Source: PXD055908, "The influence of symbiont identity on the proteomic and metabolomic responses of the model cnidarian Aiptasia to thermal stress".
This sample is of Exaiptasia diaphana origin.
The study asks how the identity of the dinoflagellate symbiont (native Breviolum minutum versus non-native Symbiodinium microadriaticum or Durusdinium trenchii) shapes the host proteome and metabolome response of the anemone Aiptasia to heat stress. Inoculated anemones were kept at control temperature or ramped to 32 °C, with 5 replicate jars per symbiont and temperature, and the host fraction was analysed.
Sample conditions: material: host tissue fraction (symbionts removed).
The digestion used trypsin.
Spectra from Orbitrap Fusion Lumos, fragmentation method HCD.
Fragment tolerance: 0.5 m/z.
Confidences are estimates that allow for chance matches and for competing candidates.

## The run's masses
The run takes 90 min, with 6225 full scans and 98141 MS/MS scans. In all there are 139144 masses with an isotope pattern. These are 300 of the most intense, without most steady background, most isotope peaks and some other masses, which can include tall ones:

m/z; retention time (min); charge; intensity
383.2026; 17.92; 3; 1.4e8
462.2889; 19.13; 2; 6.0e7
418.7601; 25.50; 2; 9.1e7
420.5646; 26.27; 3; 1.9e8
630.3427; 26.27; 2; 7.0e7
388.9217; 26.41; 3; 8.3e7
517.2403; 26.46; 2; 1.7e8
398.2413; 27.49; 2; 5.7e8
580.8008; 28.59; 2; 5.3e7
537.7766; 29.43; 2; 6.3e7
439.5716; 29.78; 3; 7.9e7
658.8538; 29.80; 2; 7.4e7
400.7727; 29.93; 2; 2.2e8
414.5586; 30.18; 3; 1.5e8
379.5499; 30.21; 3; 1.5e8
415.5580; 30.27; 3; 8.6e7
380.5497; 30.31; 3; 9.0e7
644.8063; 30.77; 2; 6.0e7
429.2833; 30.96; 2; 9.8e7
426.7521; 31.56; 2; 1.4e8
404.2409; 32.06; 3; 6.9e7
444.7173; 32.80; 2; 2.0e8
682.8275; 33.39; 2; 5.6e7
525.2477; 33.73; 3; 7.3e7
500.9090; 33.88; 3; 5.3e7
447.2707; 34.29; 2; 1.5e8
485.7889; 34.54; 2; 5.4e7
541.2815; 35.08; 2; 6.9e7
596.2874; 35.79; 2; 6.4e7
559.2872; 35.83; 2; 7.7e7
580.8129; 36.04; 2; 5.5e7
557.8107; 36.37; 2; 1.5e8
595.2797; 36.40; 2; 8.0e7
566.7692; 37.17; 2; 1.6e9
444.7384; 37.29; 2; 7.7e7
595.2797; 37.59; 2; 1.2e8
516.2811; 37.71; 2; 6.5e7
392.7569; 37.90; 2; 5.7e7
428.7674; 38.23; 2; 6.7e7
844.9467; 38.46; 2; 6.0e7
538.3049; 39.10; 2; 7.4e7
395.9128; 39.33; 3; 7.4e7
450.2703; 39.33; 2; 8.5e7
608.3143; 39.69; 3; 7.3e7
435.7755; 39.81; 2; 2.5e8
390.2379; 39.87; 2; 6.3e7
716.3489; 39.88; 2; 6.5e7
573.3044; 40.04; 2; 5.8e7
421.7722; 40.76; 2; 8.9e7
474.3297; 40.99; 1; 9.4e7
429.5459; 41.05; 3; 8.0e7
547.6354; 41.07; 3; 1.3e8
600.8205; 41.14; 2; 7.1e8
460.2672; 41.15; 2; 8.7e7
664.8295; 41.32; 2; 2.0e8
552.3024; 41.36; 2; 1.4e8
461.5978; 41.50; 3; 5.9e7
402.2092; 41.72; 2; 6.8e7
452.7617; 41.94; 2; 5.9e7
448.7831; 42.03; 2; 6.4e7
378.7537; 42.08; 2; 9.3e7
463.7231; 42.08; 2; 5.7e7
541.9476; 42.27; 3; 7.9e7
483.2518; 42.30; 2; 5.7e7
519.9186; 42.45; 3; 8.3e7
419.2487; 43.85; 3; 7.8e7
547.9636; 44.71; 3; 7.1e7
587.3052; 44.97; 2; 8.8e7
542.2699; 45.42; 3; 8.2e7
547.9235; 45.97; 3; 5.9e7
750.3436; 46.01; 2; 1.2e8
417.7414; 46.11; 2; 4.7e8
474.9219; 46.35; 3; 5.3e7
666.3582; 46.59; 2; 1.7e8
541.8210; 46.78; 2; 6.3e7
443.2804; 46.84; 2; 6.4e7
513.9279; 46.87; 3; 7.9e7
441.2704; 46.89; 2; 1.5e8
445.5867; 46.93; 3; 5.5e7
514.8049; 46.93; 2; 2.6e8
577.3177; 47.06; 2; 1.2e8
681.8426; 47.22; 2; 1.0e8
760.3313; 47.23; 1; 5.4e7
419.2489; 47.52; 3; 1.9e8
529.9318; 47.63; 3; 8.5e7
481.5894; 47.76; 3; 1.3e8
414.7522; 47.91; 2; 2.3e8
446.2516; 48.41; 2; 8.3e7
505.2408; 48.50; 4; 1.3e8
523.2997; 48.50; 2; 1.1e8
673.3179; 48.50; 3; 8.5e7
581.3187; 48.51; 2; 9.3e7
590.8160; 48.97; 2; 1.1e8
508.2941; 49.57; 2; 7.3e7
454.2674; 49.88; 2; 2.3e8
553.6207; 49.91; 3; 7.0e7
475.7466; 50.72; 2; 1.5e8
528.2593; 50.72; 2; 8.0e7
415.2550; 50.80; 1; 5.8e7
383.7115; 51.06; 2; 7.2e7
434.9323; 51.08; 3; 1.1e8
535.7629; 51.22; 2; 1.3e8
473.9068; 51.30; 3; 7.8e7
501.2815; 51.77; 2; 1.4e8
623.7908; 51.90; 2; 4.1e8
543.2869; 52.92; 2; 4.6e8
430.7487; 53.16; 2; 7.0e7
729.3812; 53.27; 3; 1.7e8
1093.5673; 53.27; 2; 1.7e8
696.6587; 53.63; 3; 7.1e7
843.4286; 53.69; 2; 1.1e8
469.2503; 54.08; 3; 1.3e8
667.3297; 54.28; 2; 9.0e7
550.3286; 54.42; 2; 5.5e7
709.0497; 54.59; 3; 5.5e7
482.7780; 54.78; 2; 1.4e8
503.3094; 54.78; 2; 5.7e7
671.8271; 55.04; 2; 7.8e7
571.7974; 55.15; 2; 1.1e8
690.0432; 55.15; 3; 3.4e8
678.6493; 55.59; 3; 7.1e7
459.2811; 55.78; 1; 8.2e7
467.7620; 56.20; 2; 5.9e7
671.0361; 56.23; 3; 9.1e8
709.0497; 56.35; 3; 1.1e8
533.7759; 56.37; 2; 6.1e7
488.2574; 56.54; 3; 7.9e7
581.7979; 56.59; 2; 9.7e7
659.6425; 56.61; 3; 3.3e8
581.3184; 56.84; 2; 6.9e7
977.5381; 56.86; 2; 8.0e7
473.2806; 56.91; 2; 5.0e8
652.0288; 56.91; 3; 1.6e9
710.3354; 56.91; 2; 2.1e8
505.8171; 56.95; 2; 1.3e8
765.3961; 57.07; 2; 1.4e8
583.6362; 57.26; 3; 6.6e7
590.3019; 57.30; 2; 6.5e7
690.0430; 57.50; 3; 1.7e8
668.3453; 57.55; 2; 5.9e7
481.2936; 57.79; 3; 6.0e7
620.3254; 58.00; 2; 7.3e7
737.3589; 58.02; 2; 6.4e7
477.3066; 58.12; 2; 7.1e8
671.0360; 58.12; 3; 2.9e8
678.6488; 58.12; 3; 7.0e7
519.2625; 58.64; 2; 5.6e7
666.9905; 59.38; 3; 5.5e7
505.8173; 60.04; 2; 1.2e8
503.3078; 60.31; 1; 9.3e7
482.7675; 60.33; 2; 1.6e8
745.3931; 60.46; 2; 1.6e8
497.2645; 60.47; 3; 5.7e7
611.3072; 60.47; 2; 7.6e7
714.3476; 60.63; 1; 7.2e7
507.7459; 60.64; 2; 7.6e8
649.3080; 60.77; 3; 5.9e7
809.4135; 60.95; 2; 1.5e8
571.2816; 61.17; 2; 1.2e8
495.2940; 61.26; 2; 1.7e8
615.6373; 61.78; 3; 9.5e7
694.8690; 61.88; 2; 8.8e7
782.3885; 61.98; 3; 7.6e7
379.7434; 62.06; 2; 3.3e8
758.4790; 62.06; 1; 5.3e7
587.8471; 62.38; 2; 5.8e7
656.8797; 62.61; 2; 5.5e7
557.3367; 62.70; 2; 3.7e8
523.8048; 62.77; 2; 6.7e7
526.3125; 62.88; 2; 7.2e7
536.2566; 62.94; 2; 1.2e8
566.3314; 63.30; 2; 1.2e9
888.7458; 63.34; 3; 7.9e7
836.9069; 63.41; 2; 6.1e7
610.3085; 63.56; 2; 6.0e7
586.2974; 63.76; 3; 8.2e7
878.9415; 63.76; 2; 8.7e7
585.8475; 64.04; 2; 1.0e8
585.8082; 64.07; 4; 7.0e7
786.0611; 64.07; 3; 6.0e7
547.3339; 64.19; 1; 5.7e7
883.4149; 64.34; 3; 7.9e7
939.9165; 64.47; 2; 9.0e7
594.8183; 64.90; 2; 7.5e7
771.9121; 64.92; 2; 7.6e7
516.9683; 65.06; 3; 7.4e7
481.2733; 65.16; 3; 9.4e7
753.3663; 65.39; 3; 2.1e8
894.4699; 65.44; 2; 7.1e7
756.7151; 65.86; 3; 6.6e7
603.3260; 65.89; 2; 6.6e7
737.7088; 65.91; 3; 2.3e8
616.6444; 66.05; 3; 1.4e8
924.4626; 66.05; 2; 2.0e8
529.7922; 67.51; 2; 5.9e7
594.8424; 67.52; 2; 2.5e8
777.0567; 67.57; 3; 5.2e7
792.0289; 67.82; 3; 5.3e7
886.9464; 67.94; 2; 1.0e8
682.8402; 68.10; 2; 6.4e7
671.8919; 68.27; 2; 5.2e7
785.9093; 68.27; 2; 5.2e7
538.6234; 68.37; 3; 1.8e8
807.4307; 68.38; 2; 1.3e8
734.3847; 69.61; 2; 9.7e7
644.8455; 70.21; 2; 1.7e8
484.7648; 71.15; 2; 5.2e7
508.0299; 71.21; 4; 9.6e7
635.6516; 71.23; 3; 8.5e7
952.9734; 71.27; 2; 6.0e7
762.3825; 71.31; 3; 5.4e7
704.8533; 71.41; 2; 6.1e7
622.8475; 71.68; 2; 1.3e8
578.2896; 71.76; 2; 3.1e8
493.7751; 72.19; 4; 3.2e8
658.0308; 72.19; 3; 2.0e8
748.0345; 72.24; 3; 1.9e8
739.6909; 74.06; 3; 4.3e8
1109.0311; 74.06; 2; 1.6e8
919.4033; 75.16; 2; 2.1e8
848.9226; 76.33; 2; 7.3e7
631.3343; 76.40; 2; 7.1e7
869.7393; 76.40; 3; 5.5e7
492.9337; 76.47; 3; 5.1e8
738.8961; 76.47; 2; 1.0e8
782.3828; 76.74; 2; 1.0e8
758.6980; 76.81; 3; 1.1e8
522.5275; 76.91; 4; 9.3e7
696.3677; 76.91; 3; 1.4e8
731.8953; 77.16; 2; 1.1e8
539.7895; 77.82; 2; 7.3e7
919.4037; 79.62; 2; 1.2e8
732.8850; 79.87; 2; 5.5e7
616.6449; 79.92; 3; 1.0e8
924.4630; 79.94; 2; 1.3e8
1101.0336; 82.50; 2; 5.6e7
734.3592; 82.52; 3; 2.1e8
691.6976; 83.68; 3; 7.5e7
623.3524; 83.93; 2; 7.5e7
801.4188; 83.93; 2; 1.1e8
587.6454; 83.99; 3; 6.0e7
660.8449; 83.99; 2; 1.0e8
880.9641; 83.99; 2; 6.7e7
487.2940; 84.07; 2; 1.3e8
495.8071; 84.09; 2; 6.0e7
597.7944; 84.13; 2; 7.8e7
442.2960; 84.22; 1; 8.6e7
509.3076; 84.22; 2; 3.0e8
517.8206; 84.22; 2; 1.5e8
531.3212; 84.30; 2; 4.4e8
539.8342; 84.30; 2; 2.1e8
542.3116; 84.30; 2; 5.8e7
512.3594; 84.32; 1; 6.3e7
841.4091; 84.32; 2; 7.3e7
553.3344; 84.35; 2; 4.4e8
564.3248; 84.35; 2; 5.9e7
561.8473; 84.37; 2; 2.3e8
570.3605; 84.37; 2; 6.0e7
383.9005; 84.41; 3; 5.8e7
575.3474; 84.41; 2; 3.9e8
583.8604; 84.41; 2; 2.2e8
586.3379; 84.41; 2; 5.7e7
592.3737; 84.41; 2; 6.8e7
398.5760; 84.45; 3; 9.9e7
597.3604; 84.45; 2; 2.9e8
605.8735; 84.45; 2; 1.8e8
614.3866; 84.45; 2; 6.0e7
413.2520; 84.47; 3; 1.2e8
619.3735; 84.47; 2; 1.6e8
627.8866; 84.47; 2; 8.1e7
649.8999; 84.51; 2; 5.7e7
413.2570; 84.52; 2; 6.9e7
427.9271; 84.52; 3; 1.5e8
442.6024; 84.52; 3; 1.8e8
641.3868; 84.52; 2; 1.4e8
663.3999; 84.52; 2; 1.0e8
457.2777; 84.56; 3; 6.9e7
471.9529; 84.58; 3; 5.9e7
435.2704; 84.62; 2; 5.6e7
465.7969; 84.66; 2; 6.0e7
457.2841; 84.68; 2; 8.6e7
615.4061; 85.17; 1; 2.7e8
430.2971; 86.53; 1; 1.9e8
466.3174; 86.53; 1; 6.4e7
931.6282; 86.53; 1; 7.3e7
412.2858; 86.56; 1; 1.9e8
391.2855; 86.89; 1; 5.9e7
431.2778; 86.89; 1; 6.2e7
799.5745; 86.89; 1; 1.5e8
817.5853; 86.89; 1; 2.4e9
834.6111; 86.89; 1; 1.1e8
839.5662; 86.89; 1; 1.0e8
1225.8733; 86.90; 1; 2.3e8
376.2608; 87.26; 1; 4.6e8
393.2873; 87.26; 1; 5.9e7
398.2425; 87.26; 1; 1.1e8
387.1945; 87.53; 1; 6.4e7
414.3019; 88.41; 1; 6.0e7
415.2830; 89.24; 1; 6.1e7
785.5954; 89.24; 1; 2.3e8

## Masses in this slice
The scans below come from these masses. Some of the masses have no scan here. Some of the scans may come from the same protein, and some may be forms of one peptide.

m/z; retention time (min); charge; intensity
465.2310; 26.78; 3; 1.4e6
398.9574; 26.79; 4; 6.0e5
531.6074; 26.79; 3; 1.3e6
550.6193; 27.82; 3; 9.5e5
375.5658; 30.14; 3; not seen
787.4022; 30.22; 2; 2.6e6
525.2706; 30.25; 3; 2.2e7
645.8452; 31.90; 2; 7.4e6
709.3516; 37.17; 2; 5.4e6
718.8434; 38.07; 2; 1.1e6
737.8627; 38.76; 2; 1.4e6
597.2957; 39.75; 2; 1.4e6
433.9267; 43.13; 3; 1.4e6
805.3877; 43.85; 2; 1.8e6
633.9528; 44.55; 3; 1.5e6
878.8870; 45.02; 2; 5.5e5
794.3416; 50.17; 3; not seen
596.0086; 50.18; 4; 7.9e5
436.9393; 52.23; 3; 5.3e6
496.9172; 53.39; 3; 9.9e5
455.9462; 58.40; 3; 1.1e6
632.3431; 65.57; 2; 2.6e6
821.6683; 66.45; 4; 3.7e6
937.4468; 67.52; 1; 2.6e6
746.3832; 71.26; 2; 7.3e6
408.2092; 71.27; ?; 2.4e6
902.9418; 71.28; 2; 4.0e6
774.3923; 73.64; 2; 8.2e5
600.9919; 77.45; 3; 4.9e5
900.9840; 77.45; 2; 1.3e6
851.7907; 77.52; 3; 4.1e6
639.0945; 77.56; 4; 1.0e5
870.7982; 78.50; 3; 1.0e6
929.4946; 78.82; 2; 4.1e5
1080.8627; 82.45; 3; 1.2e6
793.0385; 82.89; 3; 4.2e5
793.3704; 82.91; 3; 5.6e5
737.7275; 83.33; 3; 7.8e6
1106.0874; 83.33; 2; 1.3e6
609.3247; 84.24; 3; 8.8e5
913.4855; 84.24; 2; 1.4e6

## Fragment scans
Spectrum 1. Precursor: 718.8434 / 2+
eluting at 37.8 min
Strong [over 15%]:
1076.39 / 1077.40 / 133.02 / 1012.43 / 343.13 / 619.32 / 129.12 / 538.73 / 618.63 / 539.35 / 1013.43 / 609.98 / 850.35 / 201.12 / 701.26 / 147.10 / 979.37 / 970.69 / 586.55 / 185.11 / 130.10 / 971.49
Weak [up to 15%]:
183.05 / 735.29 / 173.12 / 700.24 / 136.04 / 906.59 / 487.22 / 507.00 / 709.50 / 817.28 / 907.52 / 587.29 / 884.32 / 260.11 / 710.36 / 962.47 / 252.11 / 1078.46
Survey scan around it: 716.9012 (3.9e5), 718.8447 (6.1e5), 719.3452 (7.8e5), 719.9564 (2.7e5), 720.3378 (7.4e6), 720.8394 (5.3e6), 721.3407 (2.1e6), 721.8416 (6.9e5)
Fragment ions: y1 147.10, y2 260.11, y4 487.22, y6 735.29, y7 850.35, y8 979.37, y9 1076.39, y9++ 538.73, y10++ 618.63, b2 201.12, b5 587.29, y1-H2O 129.12, y8-NH3 962.47, b2-H2O 183.05, b3-H2O 343.13, a2 173.12, y9 13C 1077.40
Call: VTC[Carbamidomethyl]PEDTM[Oxidation]VQIK [0.99]
Source protein: Phosphomannomutase (A0A913X9Q1)

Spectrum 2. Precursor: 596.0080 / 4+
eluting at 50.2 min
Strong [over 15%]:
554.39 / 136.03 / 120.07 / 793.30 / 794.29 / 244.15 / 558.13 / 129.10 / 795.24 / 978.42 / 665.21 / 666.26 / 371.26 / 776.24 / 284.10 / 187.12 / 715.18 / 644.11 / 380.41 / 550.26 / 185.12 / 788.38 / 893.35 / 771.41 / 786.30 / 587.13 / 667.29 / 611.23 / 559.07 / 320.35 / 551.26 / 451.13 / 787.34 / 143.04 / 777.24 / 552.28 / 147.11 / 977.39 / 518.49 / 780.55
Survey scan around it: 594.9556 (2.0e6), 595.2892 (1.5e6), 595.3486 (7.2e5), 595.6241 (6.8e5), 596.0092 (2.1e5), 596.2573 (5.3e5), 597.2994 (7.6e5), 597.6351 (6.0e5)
Fragment ions: y5 644.11, y6 715.18, b10++ 554.39, b11++ 611.23, imm. F 120.07, imm. Y 136.03
Call: SLFHNDHANALPEGYADEDEH [0.90]
Source protein: Cytochrome c oxidase subunit (A0A913XKM1)

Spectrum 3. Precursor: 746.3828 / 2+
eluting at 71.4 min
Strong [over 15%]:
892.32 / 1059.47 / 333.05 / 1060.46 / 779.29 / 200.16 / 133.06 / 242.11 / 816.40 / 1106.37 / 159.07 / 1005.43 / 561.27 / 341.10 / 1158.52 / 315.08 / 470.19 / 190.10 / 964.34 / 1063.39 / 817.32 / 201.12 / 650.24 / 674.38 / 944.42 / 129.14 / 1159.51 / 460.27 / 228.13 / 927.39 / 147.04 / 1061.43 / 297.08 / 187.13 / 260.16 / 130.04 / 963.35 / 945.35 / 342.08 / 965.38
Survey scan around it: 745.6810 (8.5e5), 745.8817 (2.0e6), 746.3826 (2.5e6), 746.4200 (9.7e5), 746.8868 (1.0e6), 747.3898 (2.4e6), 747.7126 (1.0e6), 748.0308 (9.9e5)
Fragment ions: y1 147.04, y2 260.16, y4 460.27, y5 561.27, y6 674.38, y8 816.40, y9 944.42, y10 1059.47, y11 1158.52, b3 333.05, y1-H2O 129.14, y2-H2O 242.11, y9-NH3 927.39, b3-H2O 315.08, y10 13C 1060.46, y11 13C 1159.51
Call: DGC[Carbamidomethyl]VDQAALTSLIK as its M+1 isotope [0.99]
Source protein: EF-hand domain-containing protein (A0A913WQ02)

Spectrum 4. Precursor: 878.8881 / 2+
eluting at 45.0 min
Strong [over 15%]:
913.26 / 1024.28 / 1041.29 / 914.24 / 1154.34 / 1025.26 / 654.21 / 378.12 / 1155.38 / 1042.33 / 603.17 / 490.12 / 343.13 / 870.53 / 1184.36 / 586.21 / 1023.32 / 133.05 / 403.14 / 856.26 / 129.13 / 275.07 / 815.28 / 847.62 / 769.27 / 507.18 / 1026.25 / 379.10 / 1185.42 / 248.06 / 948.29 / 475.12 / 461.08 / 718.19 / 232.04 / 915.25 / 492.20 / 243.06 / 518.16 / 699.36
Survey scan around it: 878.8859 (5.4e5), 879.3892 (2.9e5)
Fragment ions: y3 378.12, y4 507.18, y5 654.21, y6 769.27, y7 856.26, y8 913.26, y9 1041.29, y10 1154.34, b4 475.12, b5 603.17, y4-NH3 490.12, y9-H2O 1023.32, y9-NH3 1024.28, b3-H2O 343.13, b5-NH3 586.21, y8 13C 914.24, y9-NH3 13C 1025.26, y9 13C 1042.33, y10 13C 1155.38
Call: ISC[Carbamidomethyl]NQIQGSDFEC[Carbamidomethyl]AK [0.99]
Source protein: Uncharacterized protein (A0A913YWX5)

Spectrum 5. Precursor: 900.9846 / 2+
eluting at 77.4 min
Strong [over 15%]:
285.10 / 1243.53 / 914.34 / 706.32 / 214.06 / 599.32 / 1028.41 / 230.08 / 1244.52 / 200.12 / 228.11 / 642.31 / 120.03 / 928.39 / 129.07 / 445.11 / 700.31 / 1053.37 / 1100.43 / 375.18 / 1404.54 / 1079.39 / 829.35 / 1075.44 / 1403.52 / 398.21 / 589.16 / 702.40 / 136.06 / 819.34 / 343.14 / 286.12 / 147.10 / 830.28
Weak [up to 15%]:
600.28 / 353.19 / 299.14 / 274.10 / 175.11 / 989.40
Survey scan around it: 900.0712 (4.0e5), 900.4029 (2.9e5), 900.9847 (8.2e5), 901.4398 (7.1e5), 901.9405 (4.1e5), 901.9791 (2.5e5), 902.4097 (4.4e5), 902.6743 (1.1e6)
Fragment ions: y1 147.10, y5 599.32, y6 700.31, y7 829.35, y8 928.39, y9 1075.44, y11 1243.53, y12 1403.52, y12++ 702.40, b2 214.06, b3 285.10, b4 398.21, y1-H2O 129.07, imm. F 120.03, y5 13C 600.28, y11 13C 1244.52, y12 13C 1404.54
Call: VNAIC[Carbamidomethyl]PAFVETPLLEK [0.99]
Source protein: 15-hydroxyprostaglandin dehydrogenase [NAD(+)] (A0A913XW87)

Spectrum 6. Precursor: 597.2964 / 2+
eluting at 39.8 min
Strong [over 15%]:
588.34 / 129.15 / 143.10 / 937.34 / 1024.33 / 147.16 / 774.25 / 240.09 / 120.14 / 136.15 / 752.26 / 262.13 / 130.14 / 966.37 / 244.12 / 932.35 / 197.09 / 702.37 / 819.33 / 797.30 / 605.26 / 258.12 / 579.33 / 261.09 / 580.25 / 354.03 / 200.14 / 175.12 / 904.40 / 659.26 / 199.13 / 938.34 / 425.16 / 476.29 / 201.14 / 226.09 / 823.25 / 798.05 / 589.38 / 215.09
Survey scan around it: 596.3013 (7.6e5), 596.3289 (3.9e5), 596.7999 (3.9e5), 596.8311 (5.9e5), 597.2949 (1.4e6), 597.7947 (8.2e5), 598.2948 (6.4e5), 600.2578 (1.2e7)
Fragment ions: y1 147.16, y2 262.13, y4 476.29, y5 605.26, y6 752.26, y7 823.25, y8 937.34, b7 819.33, b8 932.35, y1-H2O 129.15, y2-H2O 244.12, b2-NH3 240.09, b3-NH3 354.03, b4-NH3 425.16, a8 904.40, precursor-H2O++ 588.34, imm. F 120.14, y8 13C 938.34
Call: QQNAFETLDK [0.99]
Source protein: EF-hand domain-containing protein (A0A913WQ02)

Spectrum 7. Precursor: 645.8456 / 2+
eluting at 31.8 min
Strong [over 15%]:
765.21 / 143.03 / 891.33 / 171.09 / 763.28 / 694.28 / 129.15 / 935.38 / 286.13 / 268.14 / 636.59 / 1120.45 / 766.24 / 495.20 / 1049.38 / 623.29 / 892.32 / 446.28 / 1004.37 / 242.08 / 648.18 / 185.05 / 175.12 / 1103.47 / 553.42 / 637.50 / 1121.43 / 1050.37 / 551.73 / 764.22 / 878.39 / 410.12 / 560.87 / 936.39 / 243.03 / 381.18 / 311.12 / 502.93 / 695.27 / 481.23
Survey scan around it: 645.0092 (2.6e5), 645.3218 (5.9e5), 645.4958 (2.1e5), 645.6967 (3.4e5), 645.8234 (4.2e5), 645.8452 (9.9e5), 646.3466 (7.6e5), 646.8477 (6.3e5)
Fragment ions: y4 495.20, y5 623.29, y6 694.28, y7 765.21, y8 878.39, y9 935.38, y10 1049.38, y11 1120.45, y11++ 560.87, b2 171.09, b3 242.08, y11-NH3 1103.47, a2 143.03, precursor-H2O++ 636.59, y6 13C 695.27, y7 13C 766.24, y9 13C 936.39, y10 13C 1050.37, y11 13C 1121.43
Call: AVANGLAAQGQYK [0.99]
Source protein: Fructose-bisphosphate aldolase (A0A913WT73)

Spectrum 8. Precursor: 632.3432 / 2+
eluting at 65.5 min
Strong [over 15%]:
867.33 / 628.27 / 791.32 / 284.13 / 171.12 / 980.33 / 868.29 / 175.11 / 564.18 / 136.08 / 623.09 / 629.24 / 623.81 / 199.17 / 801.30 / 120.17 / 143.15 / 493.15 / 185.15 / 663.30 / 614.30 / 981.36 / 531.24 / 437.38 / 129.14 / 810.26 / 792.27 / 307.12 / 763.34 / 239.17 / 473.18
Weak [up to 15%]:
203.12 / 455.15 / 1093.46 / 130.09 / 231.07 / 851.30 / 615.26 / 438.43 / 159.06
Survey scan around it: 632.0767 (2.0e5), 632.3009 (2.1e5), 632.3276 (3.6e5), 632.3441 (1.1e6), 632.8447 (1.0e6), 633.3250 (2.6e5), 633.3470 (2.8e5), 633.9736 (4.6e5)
Fragment ions: y2 307.12, y4 493.15, y5 564.18, y6 663.30, y7 810.26, y8 867.33, y9 980.33, y10 1093.46, b2 171.12, b3 284.13, y1-H2O 129.14, a2 143.15, precursor-H2O++ 623.09, imm. F 120.17, y8 13C 868.29, y9 13C 981.36
Call: VALIGFVAGEC[Carbamidomethyl]K [0.99]
Source protein: Uncharacterized protein (A0A913XAF6)

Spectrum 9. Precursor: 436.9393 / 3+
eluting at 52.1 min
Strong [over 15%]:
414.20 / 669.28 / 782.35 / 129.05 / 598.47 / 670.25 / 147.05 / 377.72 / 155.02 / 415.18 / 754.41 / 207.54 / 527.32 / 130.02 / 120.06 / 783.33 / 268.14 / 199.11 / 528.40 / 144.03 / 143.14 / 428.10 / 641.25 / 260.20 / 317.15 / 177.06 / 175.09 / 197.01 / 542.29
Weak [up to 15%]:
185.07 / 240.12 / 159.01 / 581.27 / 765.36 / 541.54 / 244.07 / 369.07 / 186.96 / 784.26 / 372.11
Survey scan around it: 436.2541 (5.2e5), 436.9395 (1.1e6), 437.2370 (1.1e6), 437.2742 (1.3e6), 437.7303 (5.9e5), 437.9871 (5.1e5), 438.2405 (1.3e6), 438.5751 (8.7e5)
Fragment ions: y1 147.05, y2 260.20, y3 317.15, y4 414.20, y4++ 207.54, y5 527.32, y10++ 542.29, y11++ 598.47, b6 669.28, b7 782.35, y1-H2O 129.05, a2 199.11, y4 13C 415.18, b6 13C 670.25, b7 13C 783.33
Call: ILRDNGIIPGIK [0.99]
Source protein: Fructose-bisphosphate aldolase (A0A913WT73)

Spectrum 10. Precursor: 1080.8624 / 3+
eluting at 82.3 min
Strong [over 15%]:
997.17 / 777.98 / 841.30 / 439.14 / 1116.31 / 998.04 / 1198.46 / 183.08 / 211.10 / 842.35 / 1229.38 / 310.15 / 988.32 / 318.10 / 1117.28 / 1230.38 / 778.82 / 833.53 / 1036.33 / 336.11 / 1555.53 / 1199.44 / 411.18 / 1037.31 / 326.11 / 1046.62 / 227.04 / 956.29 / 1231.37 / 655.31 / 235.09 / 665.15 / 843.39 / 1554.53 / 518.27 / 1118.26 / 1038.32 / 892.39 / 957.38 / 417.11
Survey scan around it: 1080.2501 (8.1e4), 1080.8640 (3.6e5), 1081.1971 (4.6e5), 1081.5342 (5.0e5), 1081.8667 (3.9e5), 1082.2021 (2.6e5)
Fragment ions: y3 417.11, y4 518.27, y5 655.31, y7 841.30, y8 956.29, y9 1116.31, y10 1229.38, y13 1554.53, y13++ 777.98, y17++ 997.17, y18++ 1046.62, b2 235.09, b3 336.11, b9 1036.33, y14-H2O++ 833.53, b3-H2O 318.10, y17+++ or y11++ 665.15, b16++ or y15++ 892.39, y9 13C 1117.28, y10 13C 1230.38
Call: YATIC[Carbamidomethyl]QQNGLVPIVEPEVLC[Carbamidomethyl]DGEHTLER [0.99]
Source protein: Fructose-bisphosphate aldolase (A0A913WT73)

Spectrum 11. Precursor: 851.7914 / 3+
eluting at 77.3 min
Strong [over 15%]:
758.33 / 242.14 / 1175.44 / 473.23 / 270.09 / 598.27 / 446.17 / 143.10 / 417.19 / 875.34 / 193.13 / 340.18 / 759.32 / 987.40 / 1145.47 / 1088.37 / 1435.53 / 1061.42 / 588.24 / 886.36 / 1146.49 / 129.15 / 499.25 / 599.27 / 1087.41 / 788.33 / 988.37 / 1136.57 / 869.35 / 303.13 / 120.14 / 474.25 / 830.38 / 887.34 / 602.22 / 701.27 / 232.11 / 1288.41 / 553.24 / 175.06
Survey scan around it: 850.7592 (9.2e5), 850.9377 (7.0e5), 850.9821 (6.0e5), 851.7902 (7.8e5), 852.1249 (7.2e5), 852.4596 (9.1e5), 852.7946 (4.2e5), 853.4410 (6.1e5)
Fragment ions: y1 175.06, y2 232.11, y3 303.13, y5 473.23, y6 588.24, y7 701.27, y8 758.33, y9 886.36, y10 987.40, y11 1088.37, y12 1145.47, b5 499.25, b6 598.27, y5 13C 474.25, b6 13C 599.27, y8 13C 759.32, y9 13C 887.34, y10 13C 988.37, y12 13C 1146.49
Call: VDKGVVPLAGTLEEGTTQGLDGLAGR [0.99]
Source protein: Fructose-bisphosphate aldolase (A0A913WT73)

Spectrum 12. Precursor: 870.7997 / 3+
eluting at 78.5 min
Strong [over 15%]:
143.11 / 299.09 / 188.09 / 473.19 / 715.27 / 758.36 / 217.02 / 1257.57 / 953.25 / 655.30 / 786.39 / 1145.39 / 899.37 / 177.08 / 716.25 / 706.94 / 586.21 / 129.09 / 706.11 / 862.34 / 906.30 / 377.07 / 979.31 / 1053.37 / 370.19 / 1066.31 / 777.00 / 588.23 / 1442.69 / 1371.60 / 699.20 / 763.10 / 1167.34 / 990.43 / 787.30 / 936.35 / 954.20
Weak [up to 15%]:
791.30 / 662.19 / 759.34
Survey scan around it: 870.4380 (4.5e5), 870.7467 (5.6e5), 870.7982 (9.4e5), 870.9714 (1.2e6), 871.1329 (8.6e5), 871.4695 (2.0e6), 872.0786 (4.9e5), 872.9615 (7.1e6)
Fragment ions: y5 473.19, y6 588.23, y8 758.36, y12 1145.39, b6 655.30, b9 936.35, y13-NH3 1257.57, y8 13C 759.34
Call: VD[Carbamidomethyl]KGVVPLAGTLEEGTTQGLDGLAGR [0.15] / [Carbamidomethyl]-VDKGVVPLAGTLEEGTTQGLDGLAGR [0.10]
Positional isomers that this scan does not fully resolve.
Source protein: Fructose-bisphosphate aldolase (A0A913WT73), if the peptide is right

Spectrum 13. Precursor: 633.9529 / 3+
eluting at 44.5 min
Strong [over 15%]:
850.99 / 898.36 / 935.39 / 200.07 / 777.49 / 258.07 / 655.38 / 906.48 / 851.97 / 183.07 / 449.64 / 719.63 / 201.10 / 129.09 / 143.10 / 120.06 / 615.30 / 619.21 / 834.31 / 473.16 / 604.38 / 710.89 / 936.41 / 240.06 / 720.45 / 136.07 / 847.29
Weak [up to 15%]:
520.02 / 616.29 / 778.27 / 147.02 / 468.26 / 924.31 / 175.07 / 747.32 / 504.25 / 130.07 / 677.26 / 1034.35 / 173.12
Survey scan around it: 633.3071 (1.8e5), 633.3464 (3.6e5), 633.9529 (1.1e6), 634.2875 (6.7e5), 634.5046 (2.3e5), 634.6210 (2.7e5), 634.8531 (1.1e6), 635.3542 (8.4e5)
Fragment ions: y1 175.07, y4 504.25, y5 619.21, y6 747.32, y7 834.31, y8 935.39, y8++ 468.26, y9 1034.35, y11++ 655.38, y12++ 719.63, y13++ 777.49, y14++ 850.99, b2 200.07, y2-H2O 258.07, y12-H2O++ 710.89, b2-NH3 183.07, imm. F 120.06, y8 13C 936.41
Call: AQFDEC[Carbamidomethyl]DVTSKDDLTR [0.99]
Source protein: 15-hydroxyprostaglandin dehydrogenase [NAD(+)] (A0A913XW87)

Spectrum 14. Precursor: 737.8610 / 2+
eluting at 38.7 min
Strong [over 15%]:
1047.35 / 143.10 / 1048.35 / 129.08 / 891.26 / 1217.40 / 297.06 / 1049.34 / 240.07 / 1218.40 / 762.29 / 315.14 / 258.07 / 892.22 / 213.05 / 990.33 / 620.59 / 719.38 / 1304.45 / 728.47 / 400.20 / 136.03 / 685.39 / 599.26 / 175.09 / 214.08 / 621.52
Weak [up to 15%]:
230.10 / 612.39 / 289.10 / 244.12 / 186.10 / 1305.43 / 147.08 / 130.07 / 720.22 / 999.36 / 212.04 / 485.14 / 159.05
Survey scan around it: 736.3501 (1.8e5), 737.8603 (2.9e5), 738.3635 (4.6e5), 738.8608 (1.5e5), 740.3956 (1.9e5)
Fragment ions: y1 175.09, y2 289.10, y6 762.29, y7 891.26, y8 990.33, y9 1047.35, y11 1217.40, y12 1304.45, b2 258.07, b3 315.14, b5 485.14, b2-H2O 240.07, b3-H2O 297.06, a1 143.10, a2 230.10, a4 400.20, y7 13C 892.22, y9 13C 1048.35, y11 13C 1218.40, y12 13C 1305.43
Call: [Carbamidomethyl]-LSGIGVENTEENR [0.70]
Source protein: Fructose-bisphosphate aldolase (A0A913WT73), if the peptide is right

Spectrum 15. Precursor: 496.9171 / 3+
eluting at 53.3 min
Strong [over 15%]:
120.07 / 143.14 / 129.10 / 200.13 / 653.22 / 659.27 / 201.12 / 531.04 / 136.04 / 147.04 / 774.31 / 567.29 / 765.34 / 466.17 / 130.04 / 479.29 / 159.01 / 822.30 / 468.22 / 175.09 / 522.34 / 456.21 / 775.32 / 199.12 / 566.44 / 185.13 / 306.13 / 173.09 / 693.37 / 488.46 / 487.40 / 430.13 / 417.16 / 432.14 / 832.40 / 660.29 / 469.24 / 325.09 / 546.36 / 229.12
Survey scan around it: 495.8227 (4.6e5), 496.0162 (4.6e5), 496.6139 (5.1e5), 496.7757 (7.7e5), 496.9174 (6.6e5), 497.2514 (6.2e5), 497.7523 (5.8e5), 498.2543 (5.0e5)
Fragment ions: y1 147.04, y6 832.40, y6++ 417.16, y7++ 466.17, y8++ 531.04, y9++ 566.44, b2 229.12, y1-H2O 129.10, imm. W 159.01
Call: NNEAEVEEWLKK [0.99]
Source protein: Aminopeptidase (A0A913YIF1)

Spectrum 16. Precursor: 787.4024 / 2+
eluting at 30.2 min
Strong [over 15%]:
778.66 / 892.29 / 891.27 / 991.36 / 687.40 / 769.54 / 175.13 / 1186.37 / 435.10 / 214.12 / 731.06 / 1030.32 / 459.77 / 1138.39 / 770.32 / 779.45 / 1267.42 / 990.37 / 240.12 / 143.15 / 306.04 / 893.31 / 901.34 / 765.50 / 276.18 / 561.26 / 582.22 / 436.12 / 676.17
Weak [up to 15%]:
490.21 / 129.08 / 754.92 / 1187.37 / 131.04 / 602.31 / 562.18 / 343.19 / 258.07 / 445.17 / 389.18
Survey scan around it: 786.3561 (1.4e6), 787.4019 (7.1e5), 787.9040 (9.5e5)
Fragment ions: y1 175.13, y3 445.17, y7++ 459.77, y10++ 602.31, y12++ 687.40, y13++ 731.06, b3 258.07, y7-NH3 901.34, b3-H2O 240.12, a4 343.19, precursor-H2O++ 778.66
Call: LSGIGVENTEENRR [0.99]
Source protein: Fructose-bisphosphate aldolase (A0A913WT73)

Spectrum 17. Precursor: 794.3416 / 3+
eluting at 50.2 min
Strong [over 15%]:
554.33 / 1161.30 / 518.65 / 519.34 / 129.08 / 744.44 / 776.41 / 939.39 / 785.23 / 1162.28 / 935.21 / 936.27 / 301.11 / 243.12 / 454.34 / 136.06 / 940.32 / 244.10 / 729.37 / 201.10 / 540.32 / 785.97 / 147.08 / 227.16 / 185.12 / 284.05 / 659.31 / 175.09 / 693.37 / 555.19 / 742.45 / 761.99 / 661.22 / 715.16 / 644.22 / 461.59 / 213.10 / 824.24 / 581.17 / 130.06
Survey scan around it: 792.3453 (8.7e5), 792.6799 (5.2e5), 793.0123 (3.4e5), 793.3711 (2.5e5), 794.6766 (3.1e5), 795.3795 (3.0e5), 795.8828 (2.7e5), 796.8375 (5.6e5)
The same neutral mass as scan 2, in a different charge state and at about the same time. Recurring here: scan 2's b10++, y5 and y6.
Fragment ions: y5 644.22, y6 715.16, y8 935.21, y10 1161.30, b2 201.10, b4++ 243.12, b8++ 461.59, b9++ 518.65, b10++ 554.33, b12++ 659.31, y10++ or b5-H2O 581.17, imm. Y 136.06, y10 13C 1162.28
Call: SLFHNDHANALPEGYADEDEH [0.99]
Source protein: Cytochrome c oxidase subunit (A0A913XKM1)

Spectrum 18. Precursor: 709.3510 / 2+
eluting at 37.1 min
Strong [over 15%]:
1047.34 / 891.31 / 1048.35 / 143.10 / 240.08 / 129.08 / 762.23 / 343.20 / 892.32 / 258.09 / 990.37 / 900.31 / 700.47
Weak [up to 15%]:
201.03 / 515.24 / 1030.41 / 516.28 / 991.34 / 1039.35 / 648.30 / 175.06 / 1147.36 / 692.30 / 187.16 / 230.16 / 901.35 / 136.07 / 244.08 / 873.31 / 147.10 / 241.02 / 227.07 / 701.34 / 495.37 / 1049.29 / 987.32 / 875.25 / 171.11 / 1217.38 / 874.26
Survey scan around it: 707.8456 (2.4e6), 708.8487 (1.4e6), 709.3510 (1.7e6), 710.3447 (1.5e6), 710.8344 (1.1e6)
Fragment ions: y1 175.06, y5 648.30, y6 762.23, y7 891.31, y8 990.37, y9 1047.34, y11 1217.38, b2 201.03, b3 258.09, y7-H2O 873.31, y9-NH3 1030.41, y9-H2O++ 515.24, b3-H2O 240.08, a3 230.16, a4 343.20, precursor-H2O++ 700.47, y7 13C 892.32, y8 13C 991.34, y9 13C 1048.35
Call: LSGIGVENTEENR [0.99]
Source protein: Fructose-bisphosphate aldolase (A0A913WT73)

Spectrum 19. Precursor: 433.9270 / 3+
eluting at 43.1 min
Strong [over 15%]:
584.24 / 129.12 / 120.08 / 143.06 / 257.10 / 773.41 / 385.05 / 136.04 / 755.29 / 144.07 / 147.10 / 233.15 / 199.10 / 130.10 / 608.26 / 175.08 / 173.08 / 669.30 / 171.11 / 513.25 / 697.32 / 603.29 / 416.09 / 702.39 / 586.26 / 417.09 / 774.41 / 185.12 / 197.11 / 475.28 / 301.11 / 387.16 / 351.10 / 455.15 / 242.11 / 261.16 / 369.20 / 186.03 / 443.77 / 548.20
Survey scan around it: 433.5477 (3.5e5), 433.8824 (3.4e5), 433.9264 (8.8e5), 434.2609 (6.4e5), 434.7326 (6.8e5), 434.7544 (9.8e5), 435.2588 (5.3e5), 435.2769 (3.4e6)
Fragment ions: y1 147.10, y4 475.28, y5 603.29, y6 702.39, y7 773.41, y7++ 387.16, y8++ 443.77, b2 173.08, b3 301.11, b7 697.32, b10++ 513.25, y1-H2O 129.12, y2-H2O 257.10, y5-NH3 586.26, y7 13C 774.41
Call: DGQLLAVQSIKK [0.99]
Source protein: Phosphomannomutase (A0A913X9Q1)

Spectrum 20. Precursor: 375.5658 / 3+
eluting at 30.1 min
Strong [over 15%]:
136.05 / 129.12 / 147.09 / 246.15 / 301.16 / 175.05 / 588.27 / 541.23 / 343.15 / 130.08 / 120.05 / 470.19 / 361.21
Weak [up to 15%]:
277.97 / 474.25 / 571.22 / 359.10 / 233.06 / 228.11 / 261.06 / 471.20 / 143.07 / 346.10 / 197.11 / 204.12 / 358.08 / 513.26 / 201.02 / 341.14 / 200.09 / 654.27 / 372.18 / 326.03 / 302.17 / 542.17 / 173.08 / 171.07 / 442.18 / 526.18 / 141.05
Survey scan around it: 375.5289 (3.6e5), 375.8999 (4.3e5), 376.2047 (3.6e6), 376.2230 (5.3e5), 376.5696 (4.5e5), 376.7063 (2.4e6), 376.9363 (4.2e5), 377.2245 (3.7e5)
Fragment ions: y1 147.09, y2 204.12, y3 301.16, y4 372.18, b2++ 136.05, b3 341.14, b3++ 171.07, b4 470.19, b5 541.23, b6 654.27, a1 or y1-H2O 129.12, b5 13C 542.17
Call: RIAEAIVAPGK [0.99]
Source protein: Fructose-bisphosphate aldolase (A0A913WT73)

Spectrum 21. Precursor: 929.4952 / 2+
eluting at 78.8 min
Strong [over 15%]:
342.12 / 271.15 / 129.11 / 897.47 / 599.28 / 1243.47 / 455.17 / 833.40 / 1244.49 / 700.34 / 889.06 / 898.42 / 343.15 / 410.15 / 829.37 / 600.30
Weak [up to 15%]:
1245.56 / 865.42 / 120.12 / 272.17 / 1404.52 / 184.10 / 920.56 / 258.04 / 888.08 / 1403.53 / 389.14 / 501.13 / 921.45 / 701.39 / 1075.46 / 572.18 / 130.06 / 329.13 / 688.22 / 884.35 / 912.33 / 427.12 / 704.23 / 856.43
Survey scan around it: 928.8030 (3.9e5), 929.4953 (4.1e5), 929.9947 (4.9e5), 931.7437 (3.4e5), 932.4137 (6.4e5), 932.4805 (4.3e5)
Relative to scan 5, the neutral mass is about 57.02 Da heavier. The peaks in common include scan 5's y5, y6, y7, y9, y11 and y12. Moved by the same mass: that scan's b2 to 271.15, b3 to 342.12, b4 to 455.17.
Fragment ions: y3 389.14, y5 599.28, y6 700.34, y7 829.37, y9 1075.46, y11 1243.47, y12 1403.53, b2 271.15, b3 342.12, b4 455.17, y2-H2O 258.04, b8-H2O 912.33, a1 129.11, a4 427.12, precursor-H2O++ 920.56, imm. F 120.12, y5 13C 600.30, y6 13C 701.39, y11 13C 1244.49, y12 13C 1404.52
Call: [Carbamidomethyl]-VNAIC[Carbamidomethyl]PAFVETPLLEK [0.70]
Source protein: 15-hydroxyprostaglandin dehydrogenase [NAD(+)] (A0A913XW87), if the peptide is right

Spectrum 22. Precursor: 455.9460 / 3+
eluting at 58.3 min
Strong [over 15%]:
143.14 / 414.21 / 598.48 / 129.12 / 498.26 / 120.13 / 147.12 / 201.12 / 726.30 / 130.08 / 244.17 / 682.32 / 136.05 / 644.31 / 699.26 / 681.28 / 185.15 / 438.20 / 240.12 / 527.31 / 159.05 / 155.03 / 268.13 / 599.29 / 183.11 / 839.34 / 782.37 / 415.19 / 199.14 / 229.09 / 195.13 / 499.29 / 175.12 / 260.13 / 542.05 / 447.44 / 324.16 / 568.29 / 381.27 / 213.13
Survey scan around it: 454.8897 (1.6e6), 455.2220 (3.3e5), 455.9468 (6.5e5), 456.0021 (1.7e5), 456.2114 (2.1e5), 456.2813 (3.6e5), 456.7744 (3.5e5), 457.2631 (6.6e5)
Relative to scan 9, this peptide measures about 57.02 Da heavier. Recurring here: that scan's y1, y2, y4, y5, y10++ and y11++. Shifted by that mass: that scan's b6 to 726.30, b7 to 839.34.
Fragment ions: y1 147.12, y2 260.13, y3++ 159.05, y4 414.21, y5 527.31, y10++ 542.05, y11++ 598.48, b6 726.30, b7 839.34, y1-H2O 129.12, a1 143.14, y4 13C 415.19
Call: [Carbamidomethyl]-ILRDNGIIPGIK [0.80]
Source protein: Fructose-bisphosphate aldolase (A0A913WT73), if the peptide is right

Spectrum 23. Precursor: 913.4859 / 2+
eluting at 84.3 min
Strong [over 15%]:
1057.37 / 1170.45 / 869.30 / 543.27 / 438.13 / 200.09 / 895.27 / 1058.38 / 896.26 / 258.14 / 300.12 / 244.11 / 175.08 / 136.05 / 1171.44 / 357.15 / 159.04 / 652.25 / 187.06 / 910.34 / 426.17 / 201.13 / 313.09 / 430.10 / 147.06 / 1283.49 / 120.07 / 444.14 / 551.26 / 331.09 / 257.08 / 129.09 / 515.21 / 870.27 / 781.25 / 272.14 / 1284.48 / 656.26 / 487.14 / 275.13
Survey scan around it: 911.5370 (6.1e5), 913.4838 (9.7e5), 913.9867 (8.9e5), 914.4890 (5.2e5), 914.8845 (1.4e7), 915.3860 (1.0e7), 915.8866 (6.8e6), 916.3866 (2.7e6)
Fragment ions: y1 147.06, y2 275.13, y3 438.13, y4 551.26, y5 652.25, y6 781.25, y7 910.34, y8 1057.37, y9 1170.45, y10 1283.49, b2 187.06, b3 300.12, b5 444.14, b6 543.27, b7 656.26, y1-H2O 129.09, y2-H2O 257.08, b5-H2O 426.17, a2 159.04, a3 272.14, imm. F 120.07, imm. Y 136.05, y8 13C 1058.38, y9 13C 1171.44, y10 13C 1284.48
Call: DAISGVILFEETLYQK [0.99]
Source protein: Fructose-bisphosphate aldolase (A0A913WT73)

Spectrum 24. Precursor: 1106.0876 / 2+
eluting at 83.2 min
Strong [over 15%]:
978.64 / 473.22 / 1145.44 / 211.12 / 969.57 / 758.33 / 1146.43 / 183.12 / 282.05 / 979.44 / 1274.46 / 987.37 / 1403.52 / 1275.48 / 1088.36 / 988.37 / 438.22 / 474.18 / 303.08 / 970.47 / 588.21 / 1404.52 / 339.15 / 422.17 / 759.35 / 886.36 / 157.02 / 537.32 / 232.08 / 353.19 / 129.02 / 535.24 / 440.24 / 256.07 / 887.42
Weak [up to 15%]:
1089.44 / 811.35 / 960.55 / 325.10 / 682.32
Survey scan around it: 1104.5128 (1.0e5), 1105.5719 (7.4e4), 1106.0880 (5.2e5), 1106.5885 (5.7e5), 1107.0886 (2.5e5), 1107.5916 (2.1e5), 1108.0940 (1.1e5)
Against scan 11, the neutral mass is about 342.19 Da lighter. Shared peaks include scan 11's y3, y5, y6, y8, y9, y10, y11 and y12. Moved by the same mass: scan 11's b6 to 256.07 (b3 here).
Fragment ions: y2 232.08, y3 303.08, y5 473.22, y6 588.21, y8 758.33, y9 886.36, y10 987.37, y11 1088.36, y12 1145.44, y13 1274.46, y14 1403.52, y20++ 978.64, b3 256.07, b4 353.19, b6 537.32, a2 129.02, a4 325.10, a5 438.22, b2 or y1-H2O 157.02, y5 13C 474.18, y8 13C 759.35, y10 13C 988.37, y11 13C 1089.44, y12 13C 1146.43, y13 13C 1275.48, y14 13C 1404.52
Call: GVVPLAGTLEEGTTQGLDGLAGR [0.99]
Source protein: Fructose-bisphosphate aldolase (A0A913WT73)

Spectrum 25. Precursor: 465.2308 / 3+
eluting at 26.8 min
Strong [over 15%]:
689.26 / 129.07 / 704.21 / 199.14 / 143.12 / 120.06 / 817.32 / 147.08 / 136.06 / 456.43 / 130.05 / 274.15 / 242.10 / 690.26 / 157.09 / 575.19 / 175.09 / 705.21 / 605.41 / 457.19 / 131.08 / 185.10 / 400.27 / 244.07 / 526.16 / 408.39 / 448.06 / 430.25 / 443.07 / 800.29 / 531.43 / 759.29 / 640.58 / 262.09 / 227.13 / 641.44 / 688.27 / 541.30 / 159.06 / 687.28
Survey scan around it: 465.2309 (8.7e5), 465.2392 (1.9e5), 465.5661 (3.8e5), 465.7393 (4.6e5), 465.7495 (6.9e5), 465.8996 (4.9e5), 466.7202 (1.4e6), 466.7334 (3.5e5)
Fragment ions: y1 147.08, y4 541.30, y6+++ 274.15, y9++ 605.41, y10++ 640.58, b2 185.10, b5 575.19, y1-H2O 129.07, a2 157.09, imm. F 120.06, imm. Y 136.06
Call: IAFNEYDKEHK [0.90]
Source protein: Phosphomannomutase (A0A913X9Q1)

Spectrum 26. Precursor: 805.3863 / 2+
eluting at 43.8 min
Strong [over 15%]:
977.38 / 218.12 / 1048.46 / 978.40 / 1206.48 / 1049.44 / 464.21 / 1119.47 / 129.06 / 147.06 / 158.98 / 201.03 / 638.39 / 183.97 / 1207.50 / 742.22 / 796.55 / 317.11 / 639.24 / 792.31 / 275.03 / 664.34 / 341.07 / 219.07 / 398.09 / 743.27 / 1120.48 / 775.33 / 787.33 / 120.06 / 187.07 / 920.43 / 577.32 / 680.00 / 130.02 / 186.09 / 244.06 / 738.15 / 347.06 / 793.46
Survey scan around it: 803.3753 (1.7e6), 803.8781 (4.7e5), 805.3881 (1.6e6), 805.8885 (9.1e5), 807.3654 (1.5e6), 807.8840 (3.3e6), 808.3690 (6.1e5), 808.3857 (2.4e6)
Fragment ions: y1 147.06, y2 218.12, y3 317.11, y4 464.21, y5 577.32, y6 664.34, y7 792.31, y8 920.43, y9 977.38, y10 1048.46, y11 1119.47, y12 1206.48, b3 275.03, y1-H2O 129.06, y2-NH3 201.03, y7-NH3 775.33, precursor-H2O++ 796.55, imm. F 120.06, y7 13C 793.46, y9 13C 978.40, y10 13C 1049.44, y11 13C 1120.48, y12 13C 1207.50
Call: GC[Carbamidomethyl]GESAAGQQSLFVAK [0.99]
Source protein: Fructose-bisphosphate aldolase (A0A913WT73)

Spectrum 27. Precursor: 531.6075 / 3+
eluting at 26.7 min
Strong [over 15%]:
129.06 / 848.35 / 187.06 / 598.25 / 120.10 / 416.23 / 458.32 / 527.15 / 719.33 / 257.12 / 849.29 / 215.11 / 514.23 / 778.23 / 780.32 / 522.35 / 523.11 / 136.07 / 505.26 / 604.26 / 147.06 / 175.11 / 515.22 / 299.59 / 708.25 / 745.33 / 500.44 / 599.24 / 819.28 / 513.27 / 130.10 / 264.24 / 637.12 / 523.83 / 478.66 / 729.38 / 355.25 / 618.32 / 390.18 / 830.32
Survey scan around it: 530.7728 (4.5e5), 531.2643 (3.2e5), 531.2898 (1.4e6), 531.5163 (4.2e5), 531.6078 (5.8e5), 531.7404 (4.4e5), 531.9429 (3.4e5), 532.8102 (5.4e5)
Fragment ions: y1 147.06, y3 390.18, y4 505.26, y5 618.32, y6 719.33, y7 848.35, b4 527.15, b4++ 264.24, b5 598.25, b5++ 299.59, b6 745.33, a2 257.12, a1 or y1-H2O 129.06, imm. F 120.10, b5 13C 599.24, y7 13C 849.29
Call: RQQNAFETLDKDK [0.99]
Source protein: EF-hand domain-containing protein (A0A913WQ02)

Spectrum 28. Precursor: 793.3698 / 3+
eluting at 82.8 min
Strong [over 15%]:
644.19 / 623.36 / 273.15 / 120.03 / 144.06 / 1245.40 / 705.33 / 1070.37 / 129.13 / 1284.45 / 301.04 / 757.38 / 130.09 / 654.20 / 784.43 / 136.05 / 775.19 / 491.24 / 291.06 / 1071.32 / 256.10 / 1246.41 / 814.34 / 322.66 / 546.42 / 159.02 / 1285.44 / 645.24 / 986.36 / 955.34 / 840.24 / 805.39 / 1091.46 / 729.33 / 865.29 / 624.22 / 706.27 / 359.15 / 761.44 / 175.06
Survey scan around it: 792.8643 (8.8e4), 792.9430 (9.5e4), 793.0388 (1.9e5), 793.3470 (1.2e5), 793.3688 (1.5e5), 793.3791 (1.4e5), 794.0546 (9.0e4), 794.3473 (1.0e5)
Fragment ions: y6 705.33, y7 865.29, y9 1091.46, y9++ 546.42, y11 1245.40, y11++ 623.36, b12++ 644.19, b18++ 986.36, y1-H2O 129.13, imm. F 120.03, imm. W 159.02, y11 13C 1246.41
Call: IANTDWASC[Carbamidomethyl]LPGPEC[Carbamidomethyl]PSNFLK as its M+1 isotope [0.35] / IAN[Deamidated]TDWASC[Carbamidomethyl]LPGPEC[Carbamidomethyl]PSNFLK [0.25]
Deamidation and a 13C precursor both add about 1 Da.
Source protein: Uncharacterized protein (A0A913YSP0), if the peptide is right

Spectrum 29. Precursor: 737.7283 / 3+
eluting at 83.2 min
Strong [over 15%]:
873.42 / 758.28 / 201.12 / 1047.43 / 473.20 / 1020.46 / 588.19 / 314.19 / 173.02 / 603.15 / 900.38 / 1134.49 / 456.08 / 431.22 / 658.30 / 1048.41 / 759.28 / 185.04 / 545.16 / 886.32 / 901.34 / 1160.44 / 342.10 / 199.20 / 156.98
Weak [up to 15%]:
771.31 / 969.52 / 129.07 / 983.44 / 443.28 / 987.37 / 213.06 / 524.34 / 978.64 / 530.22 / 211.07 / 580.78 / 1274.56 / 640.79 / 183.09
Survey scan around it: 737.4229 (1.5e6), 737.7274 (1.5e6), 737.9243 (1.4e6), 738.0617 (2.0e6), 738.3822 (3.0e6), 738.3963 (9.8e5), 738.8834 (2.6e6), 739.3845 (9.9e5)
The same neutral mass as scan 24, at another charge and at about the same time. The peaks in common include that scan's y5, y6, y8, y9, y10, y13 and y20++.
Fragment ions: y5 473.20, y6 588.19, y8 758.28, y9 886.32, y10 987.37, y11++ 545.16, y13 1274.56, y18++ 873.42, y20++ 978.64, b2 156.98, y5-NH3 456.08, a2 129.07, y20-H2O++ or y10-H2O 969.52, y8 13C 759.28
Call: GVVPLAGTLEEGTTQGLDGLAGR [0.99]
Source protein: Fructose-bisphosphate aldolase (A0A913WT73)

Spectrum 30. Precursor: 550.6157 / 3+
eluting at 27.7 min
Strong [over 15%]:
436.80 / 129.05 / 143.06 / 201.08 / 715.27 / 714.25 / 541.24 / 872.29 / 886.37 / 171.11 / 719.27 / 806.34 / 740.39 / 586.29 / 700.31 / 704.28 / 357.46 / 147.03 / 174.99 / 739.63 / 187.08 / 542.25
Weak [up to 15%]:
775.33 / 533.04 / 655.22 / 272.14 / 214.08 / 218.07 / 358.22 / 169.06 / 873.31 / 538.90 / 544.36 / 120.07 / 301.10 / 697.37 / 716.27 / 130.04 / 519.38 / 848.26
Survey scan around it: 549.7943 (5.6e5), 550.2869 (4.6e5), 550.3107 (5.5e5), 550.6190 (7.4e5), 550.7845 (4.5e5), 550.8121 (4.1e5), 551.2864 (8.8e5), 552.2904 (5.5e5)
Fragment ions: y1 147.03, y2 218.07, y7 719.27, y8 806.34, b2 171.11, b3 272.14, b7 714.25, y1-H2O 129.05, b7-NH3 697.37, a2 143.06, b4++ or y2-NH3 201.08, precursor-H2O+++ 544.36
Call: AVTKDQAESSTEAIAK as its M+1 isotope [0.75]

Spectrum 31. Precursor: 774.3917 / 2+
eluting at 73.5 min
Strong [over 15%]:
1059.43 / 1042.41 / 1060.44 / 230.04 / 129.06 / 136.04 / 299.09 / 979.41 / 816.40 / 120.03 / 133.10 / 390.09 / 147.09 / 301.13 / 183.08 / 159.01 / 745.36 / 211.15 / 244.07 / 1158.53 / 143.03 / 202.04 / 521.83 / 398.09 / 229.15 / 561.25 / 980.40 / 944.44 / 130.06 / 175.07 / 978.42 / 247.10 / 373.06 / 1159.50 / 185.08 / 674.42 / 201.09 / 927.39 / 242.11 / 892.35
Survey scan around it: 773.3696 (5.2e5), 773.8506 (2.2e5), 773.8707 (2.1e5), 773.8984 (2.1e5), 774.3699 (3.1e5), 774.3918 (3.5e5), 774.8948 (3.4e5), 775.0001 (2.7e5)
Fragment ions: y1 147.09, y3 373.06, y5 561.25, y6 674.42, y7 745.36, y8 816.40, y9 944.44, y10 1059.43, y11 1158.53, b2 230.04, b3 390.09, y1-H2O 129.06, y2-H2O 242.11, y9-NH3 927.39, a2 202.04, y10 13C 1060.44, y11 13C 1159.50
Call: [Carbamidomethyl]-DGC[Carbamidomethyl]VDQAALTSLIK [0.55] / D[Carbamidomethyl]GC[Carbamidomethyl]VDQAALTSLIK [0.15]
Positional isomers that this scan does not fully resolve.
Source protein: EF-hand domain-containing protein (A0A913WQ02), if the peptide is right

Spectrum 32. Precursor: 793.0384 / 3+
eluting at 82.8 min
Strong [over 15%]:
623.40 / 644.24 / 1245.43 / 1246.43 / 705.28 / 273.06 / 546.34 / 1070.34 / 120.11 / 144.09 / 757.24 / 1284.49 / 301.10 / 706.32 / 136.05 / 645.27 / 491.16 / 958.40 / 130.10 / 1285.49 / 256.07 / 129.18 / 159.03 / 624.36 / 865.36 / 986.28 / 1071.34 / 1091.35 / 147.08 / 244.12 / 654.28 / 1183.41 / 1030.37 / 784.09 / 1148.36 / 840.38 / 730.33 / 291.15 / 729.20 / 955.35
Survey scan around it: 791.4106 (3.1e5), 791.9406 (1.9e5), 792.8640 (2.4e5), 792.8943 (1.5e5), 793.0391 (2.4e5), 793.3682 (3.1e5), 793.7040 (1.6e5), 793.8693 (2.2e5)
Fragment ions: y1 147.08, y6 705.28, y7 865.36, y9 1091.35, y9++ 546.34, y10 1148.36, y11 1245.43, y11++ 623.40, b12++ 644.24, b14++ 757.24, b18++ 986.28, y1-NH3 130.10, imm. F 120.11, imm. W 159.03, y11 13C 1246.43
Call: IANTDWASC[Carbamidomethyl]LPGPEC[Carbamidomethyl]PSNFLK [0.90]
Source protein: Uncharacterized protein (A0A913YSP0)

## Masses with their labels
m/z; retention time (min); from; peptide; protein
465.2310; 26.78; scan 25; IAFNEYDKEHK; Phosphomannomutase (A0A913X9Q1)
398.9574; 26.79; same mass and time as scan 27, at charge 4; RQQNAFETLDKDK; EF-hand domain-containing protein (A0A913WQ02)
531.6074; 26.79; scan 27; RQQNAFETLDKDK; EF-hand domain-containing protein (A0A913WQ02)
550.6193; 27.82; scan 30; AVTKDQAESSTEAIAK as its M+1 isotope (uncertain); -
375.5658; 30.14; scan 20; RIAEAIVAPGK; Fructose-bisphosphate aldolase (A0A913WT73)
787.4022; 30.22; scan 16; LSGIGVENTEENRR; Fructose-bisphosphate aldolase (A0A913WT73)
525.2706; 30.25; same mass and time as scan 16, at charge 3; LSGIGVENTEENRR; Fructose-bisphosphate aldolase (A0A913WT73)
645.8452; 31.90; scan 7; AVANGLAAQGQYK; Fructose-bisphosphate aldolase (A0A913WT73)
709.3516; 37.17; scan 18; LSGIGVENTEENR; Fructose-bisphosphate aldolase (A0A913WT73)
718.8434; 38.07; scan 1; VTC[Carbamidomethyl]PEDTM[Oxidation]VQIK; Phosphomannomutase (A0A913X9Q1)
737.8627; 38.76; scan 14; [Carbamidomethyl]-LSGIGVENTEENR (uncertain); Fructose-bisphosphate aldolase (A0A913WT73), if the peptide is right
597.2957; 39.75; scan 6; QQNAFETLDK; EF-hand domain-containing protein (A0A913WQ02)
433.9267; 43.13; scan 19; DGQLLAVQSIKK; Phosphomannomutase (A0A913X9Q1)
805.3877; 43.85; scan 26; GC[Carbamidomethyl]GESAAGQQSLFVAK; Fructose-bisphosphate aldolase (A0A913WT73)
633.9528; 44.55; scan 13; AQFDEC[Carbamidomethyl]DVTSKDDLTR; 15-hydroxyprostaglandin dehydrogenase [NAD(+)] (A0A913XW87)
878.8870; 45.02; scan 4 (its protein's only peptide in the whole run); ISC[Carbamidomethyl]NQIQGSDFEC[Carbamidomethyl]AK; Uncharacterized protein (A0A913YWX5) (rests on one peptide)
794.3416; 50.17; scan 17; SLFHNDHANALPEGYADEDEH; Cytochrome c oxidase subunit (A0A913XKM1)
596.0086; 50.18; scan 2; SLFHNDHANALPEGYADEDEH; Cytochrome c oxidase subunit (A0A913XKM1)
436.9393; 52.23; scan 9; ILRDNGIIPGIK; Fructose-bisphosphate aldolase (A0A913WT73)
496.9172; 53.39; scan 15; NNEAEVEEWLKK; Aminopeptidase (A0A913YIF1)
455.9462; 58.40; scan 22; [Carbamidomethyl]-ILRDNGIIPGIK (uncertain); Fructose-bisphosphate aldolase (A0A913WT73), if the peptide is right
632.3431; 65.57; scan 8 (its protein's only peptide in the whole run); VALIGFVAGEC[Carbamidomethyl]K; Uncharacterized protein (A0A913XAF6) (rests on one peptide)
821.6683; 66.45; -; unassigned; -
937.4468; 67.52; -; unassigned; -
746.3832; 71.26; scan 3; DGC[Carbamidomethyl]VDQAALTSLIK as its M+1 isotope; EF-hand domain-containing protein (A0A913WQ02)
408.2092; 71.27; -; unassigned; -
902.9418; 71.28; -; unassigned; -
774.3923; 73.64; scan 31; [Carbamidomethyl]-DGC[Carbamidomethyl]VDQAALTSLIK (uncertain); EF-hand domain-containing protein (A0A913WQ02), if the peptide is right
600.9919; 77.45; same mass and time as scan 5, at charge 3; VNAIC[Carbamidomethyl]PAFVETPLLEK; 15-hydroxyprostaglandin dehydrogenase [NAD(+)] (A0A913XW87)
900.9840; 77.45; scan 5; VNAIC[Carbamidomethyl]PAFVETPLLEK; 15-hydroxyprostaglandin dehydrogenase [NAD(+)] (A0A913XW87)
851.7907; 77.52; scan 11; VDKGVVPLAGTLEEGTTQGLDGLAGR; Fructose-bisphosphate aldolase (A0A913WT73)
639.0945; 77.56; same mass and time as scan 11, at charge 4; VDKGVVPLAGTLEEGTTQGLDGLAGR; Fructose-bisphosphate aldolase (A0A913WT73)
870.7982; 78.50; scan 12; VD[Carbamidomethyl]KGVVPLAGTLEEGTTQGLDGLAGR (only a guess); Fructose-bisphosphate aldolase (A0A913WT73), if the peptide is right
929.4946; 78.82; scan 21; [Carbamidomethyl]-VNAIC[Carbamidomethyl]PAFVETPLLEK (uncertain); 15-hydroxyprostaglandin dehydrogenase [NAD(+)] (A0A913XW87), if the peptide is right
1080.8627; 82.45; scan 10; YATIC[Carbamidomethyl]QQNGLVPIVEPEVLC[Carbamidomethyl]DGEHTLER; Fructose-bisphosphate aldolase (A0A913WT73)
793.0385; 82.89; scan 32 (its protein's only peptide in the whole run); IANTDWASC[Carbamidomethyl]LPGPEC[Carbamidomethyl]PSNFLK; Uncharacterized protein (A0A913YSP0) (rests on one peptide)
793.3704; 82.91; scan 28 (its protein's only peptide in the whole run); IANTDWASC[Carbamidomethyl]LPGPEC[Carbamidomethyl]PSNFLK as its M+1 isotope (only a guess); Uncharacterized protein (A0A913YSP0), if the peptide is right (rests on one peptide)
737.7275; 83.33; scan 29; GVVPLAGTLEEGTTQGLDGLAGR; Fructose-bisphosphate aldolase (A0A913WT73)
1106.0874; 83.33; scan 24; GVVPLAGTLEEGTTQGLDGLAGR; Fructose-bisphosphate aldolase (A0A913WT73)
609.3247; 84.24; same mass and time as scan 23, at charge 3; DAISGVILFEETLYQK; Fructose-bisphosphate aldolase (A0A913WT73)
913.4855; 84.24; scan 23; DAISGVILFEETLYQK; Fructose-bisphosphate aldolase (A0A913WT73)

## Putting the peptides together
- Scans 1, 19 and 25: 3 peptides of Phosphomannomutase (A0A913X9Q1). These scans cover residues 82-93, 146-156 and 235-246 of its 251 residues.
- Scans 3, 6 and 27: 3 peptides of EF-hand domain-containing protein (A0A913WQ02). These scans cover residues 19-32 and 124-136 of its 156 residues. Scan 31 may belong here too.
- Scans 5 and 13: 2 peptides of 15-hydroxyprostaglandin dehydrogenase [NAD(+)] (A0A913XW87). These scans cover residues 59-74 and 172-187 of its 246 residues. Scan 21 may belong here too.
- Scans 7, 9, 10, 11, 16, 18, 20, 23, 24, 26 and 29: 10 peptides of Fructose-bisphosphate aldolase (A0A913WT73). These scans cover residues 15-25, 41-54, 69-84, 94-131, 171-198 and 329-357 of its 360 residues. Scans 12, 14 and 22 may belong here too.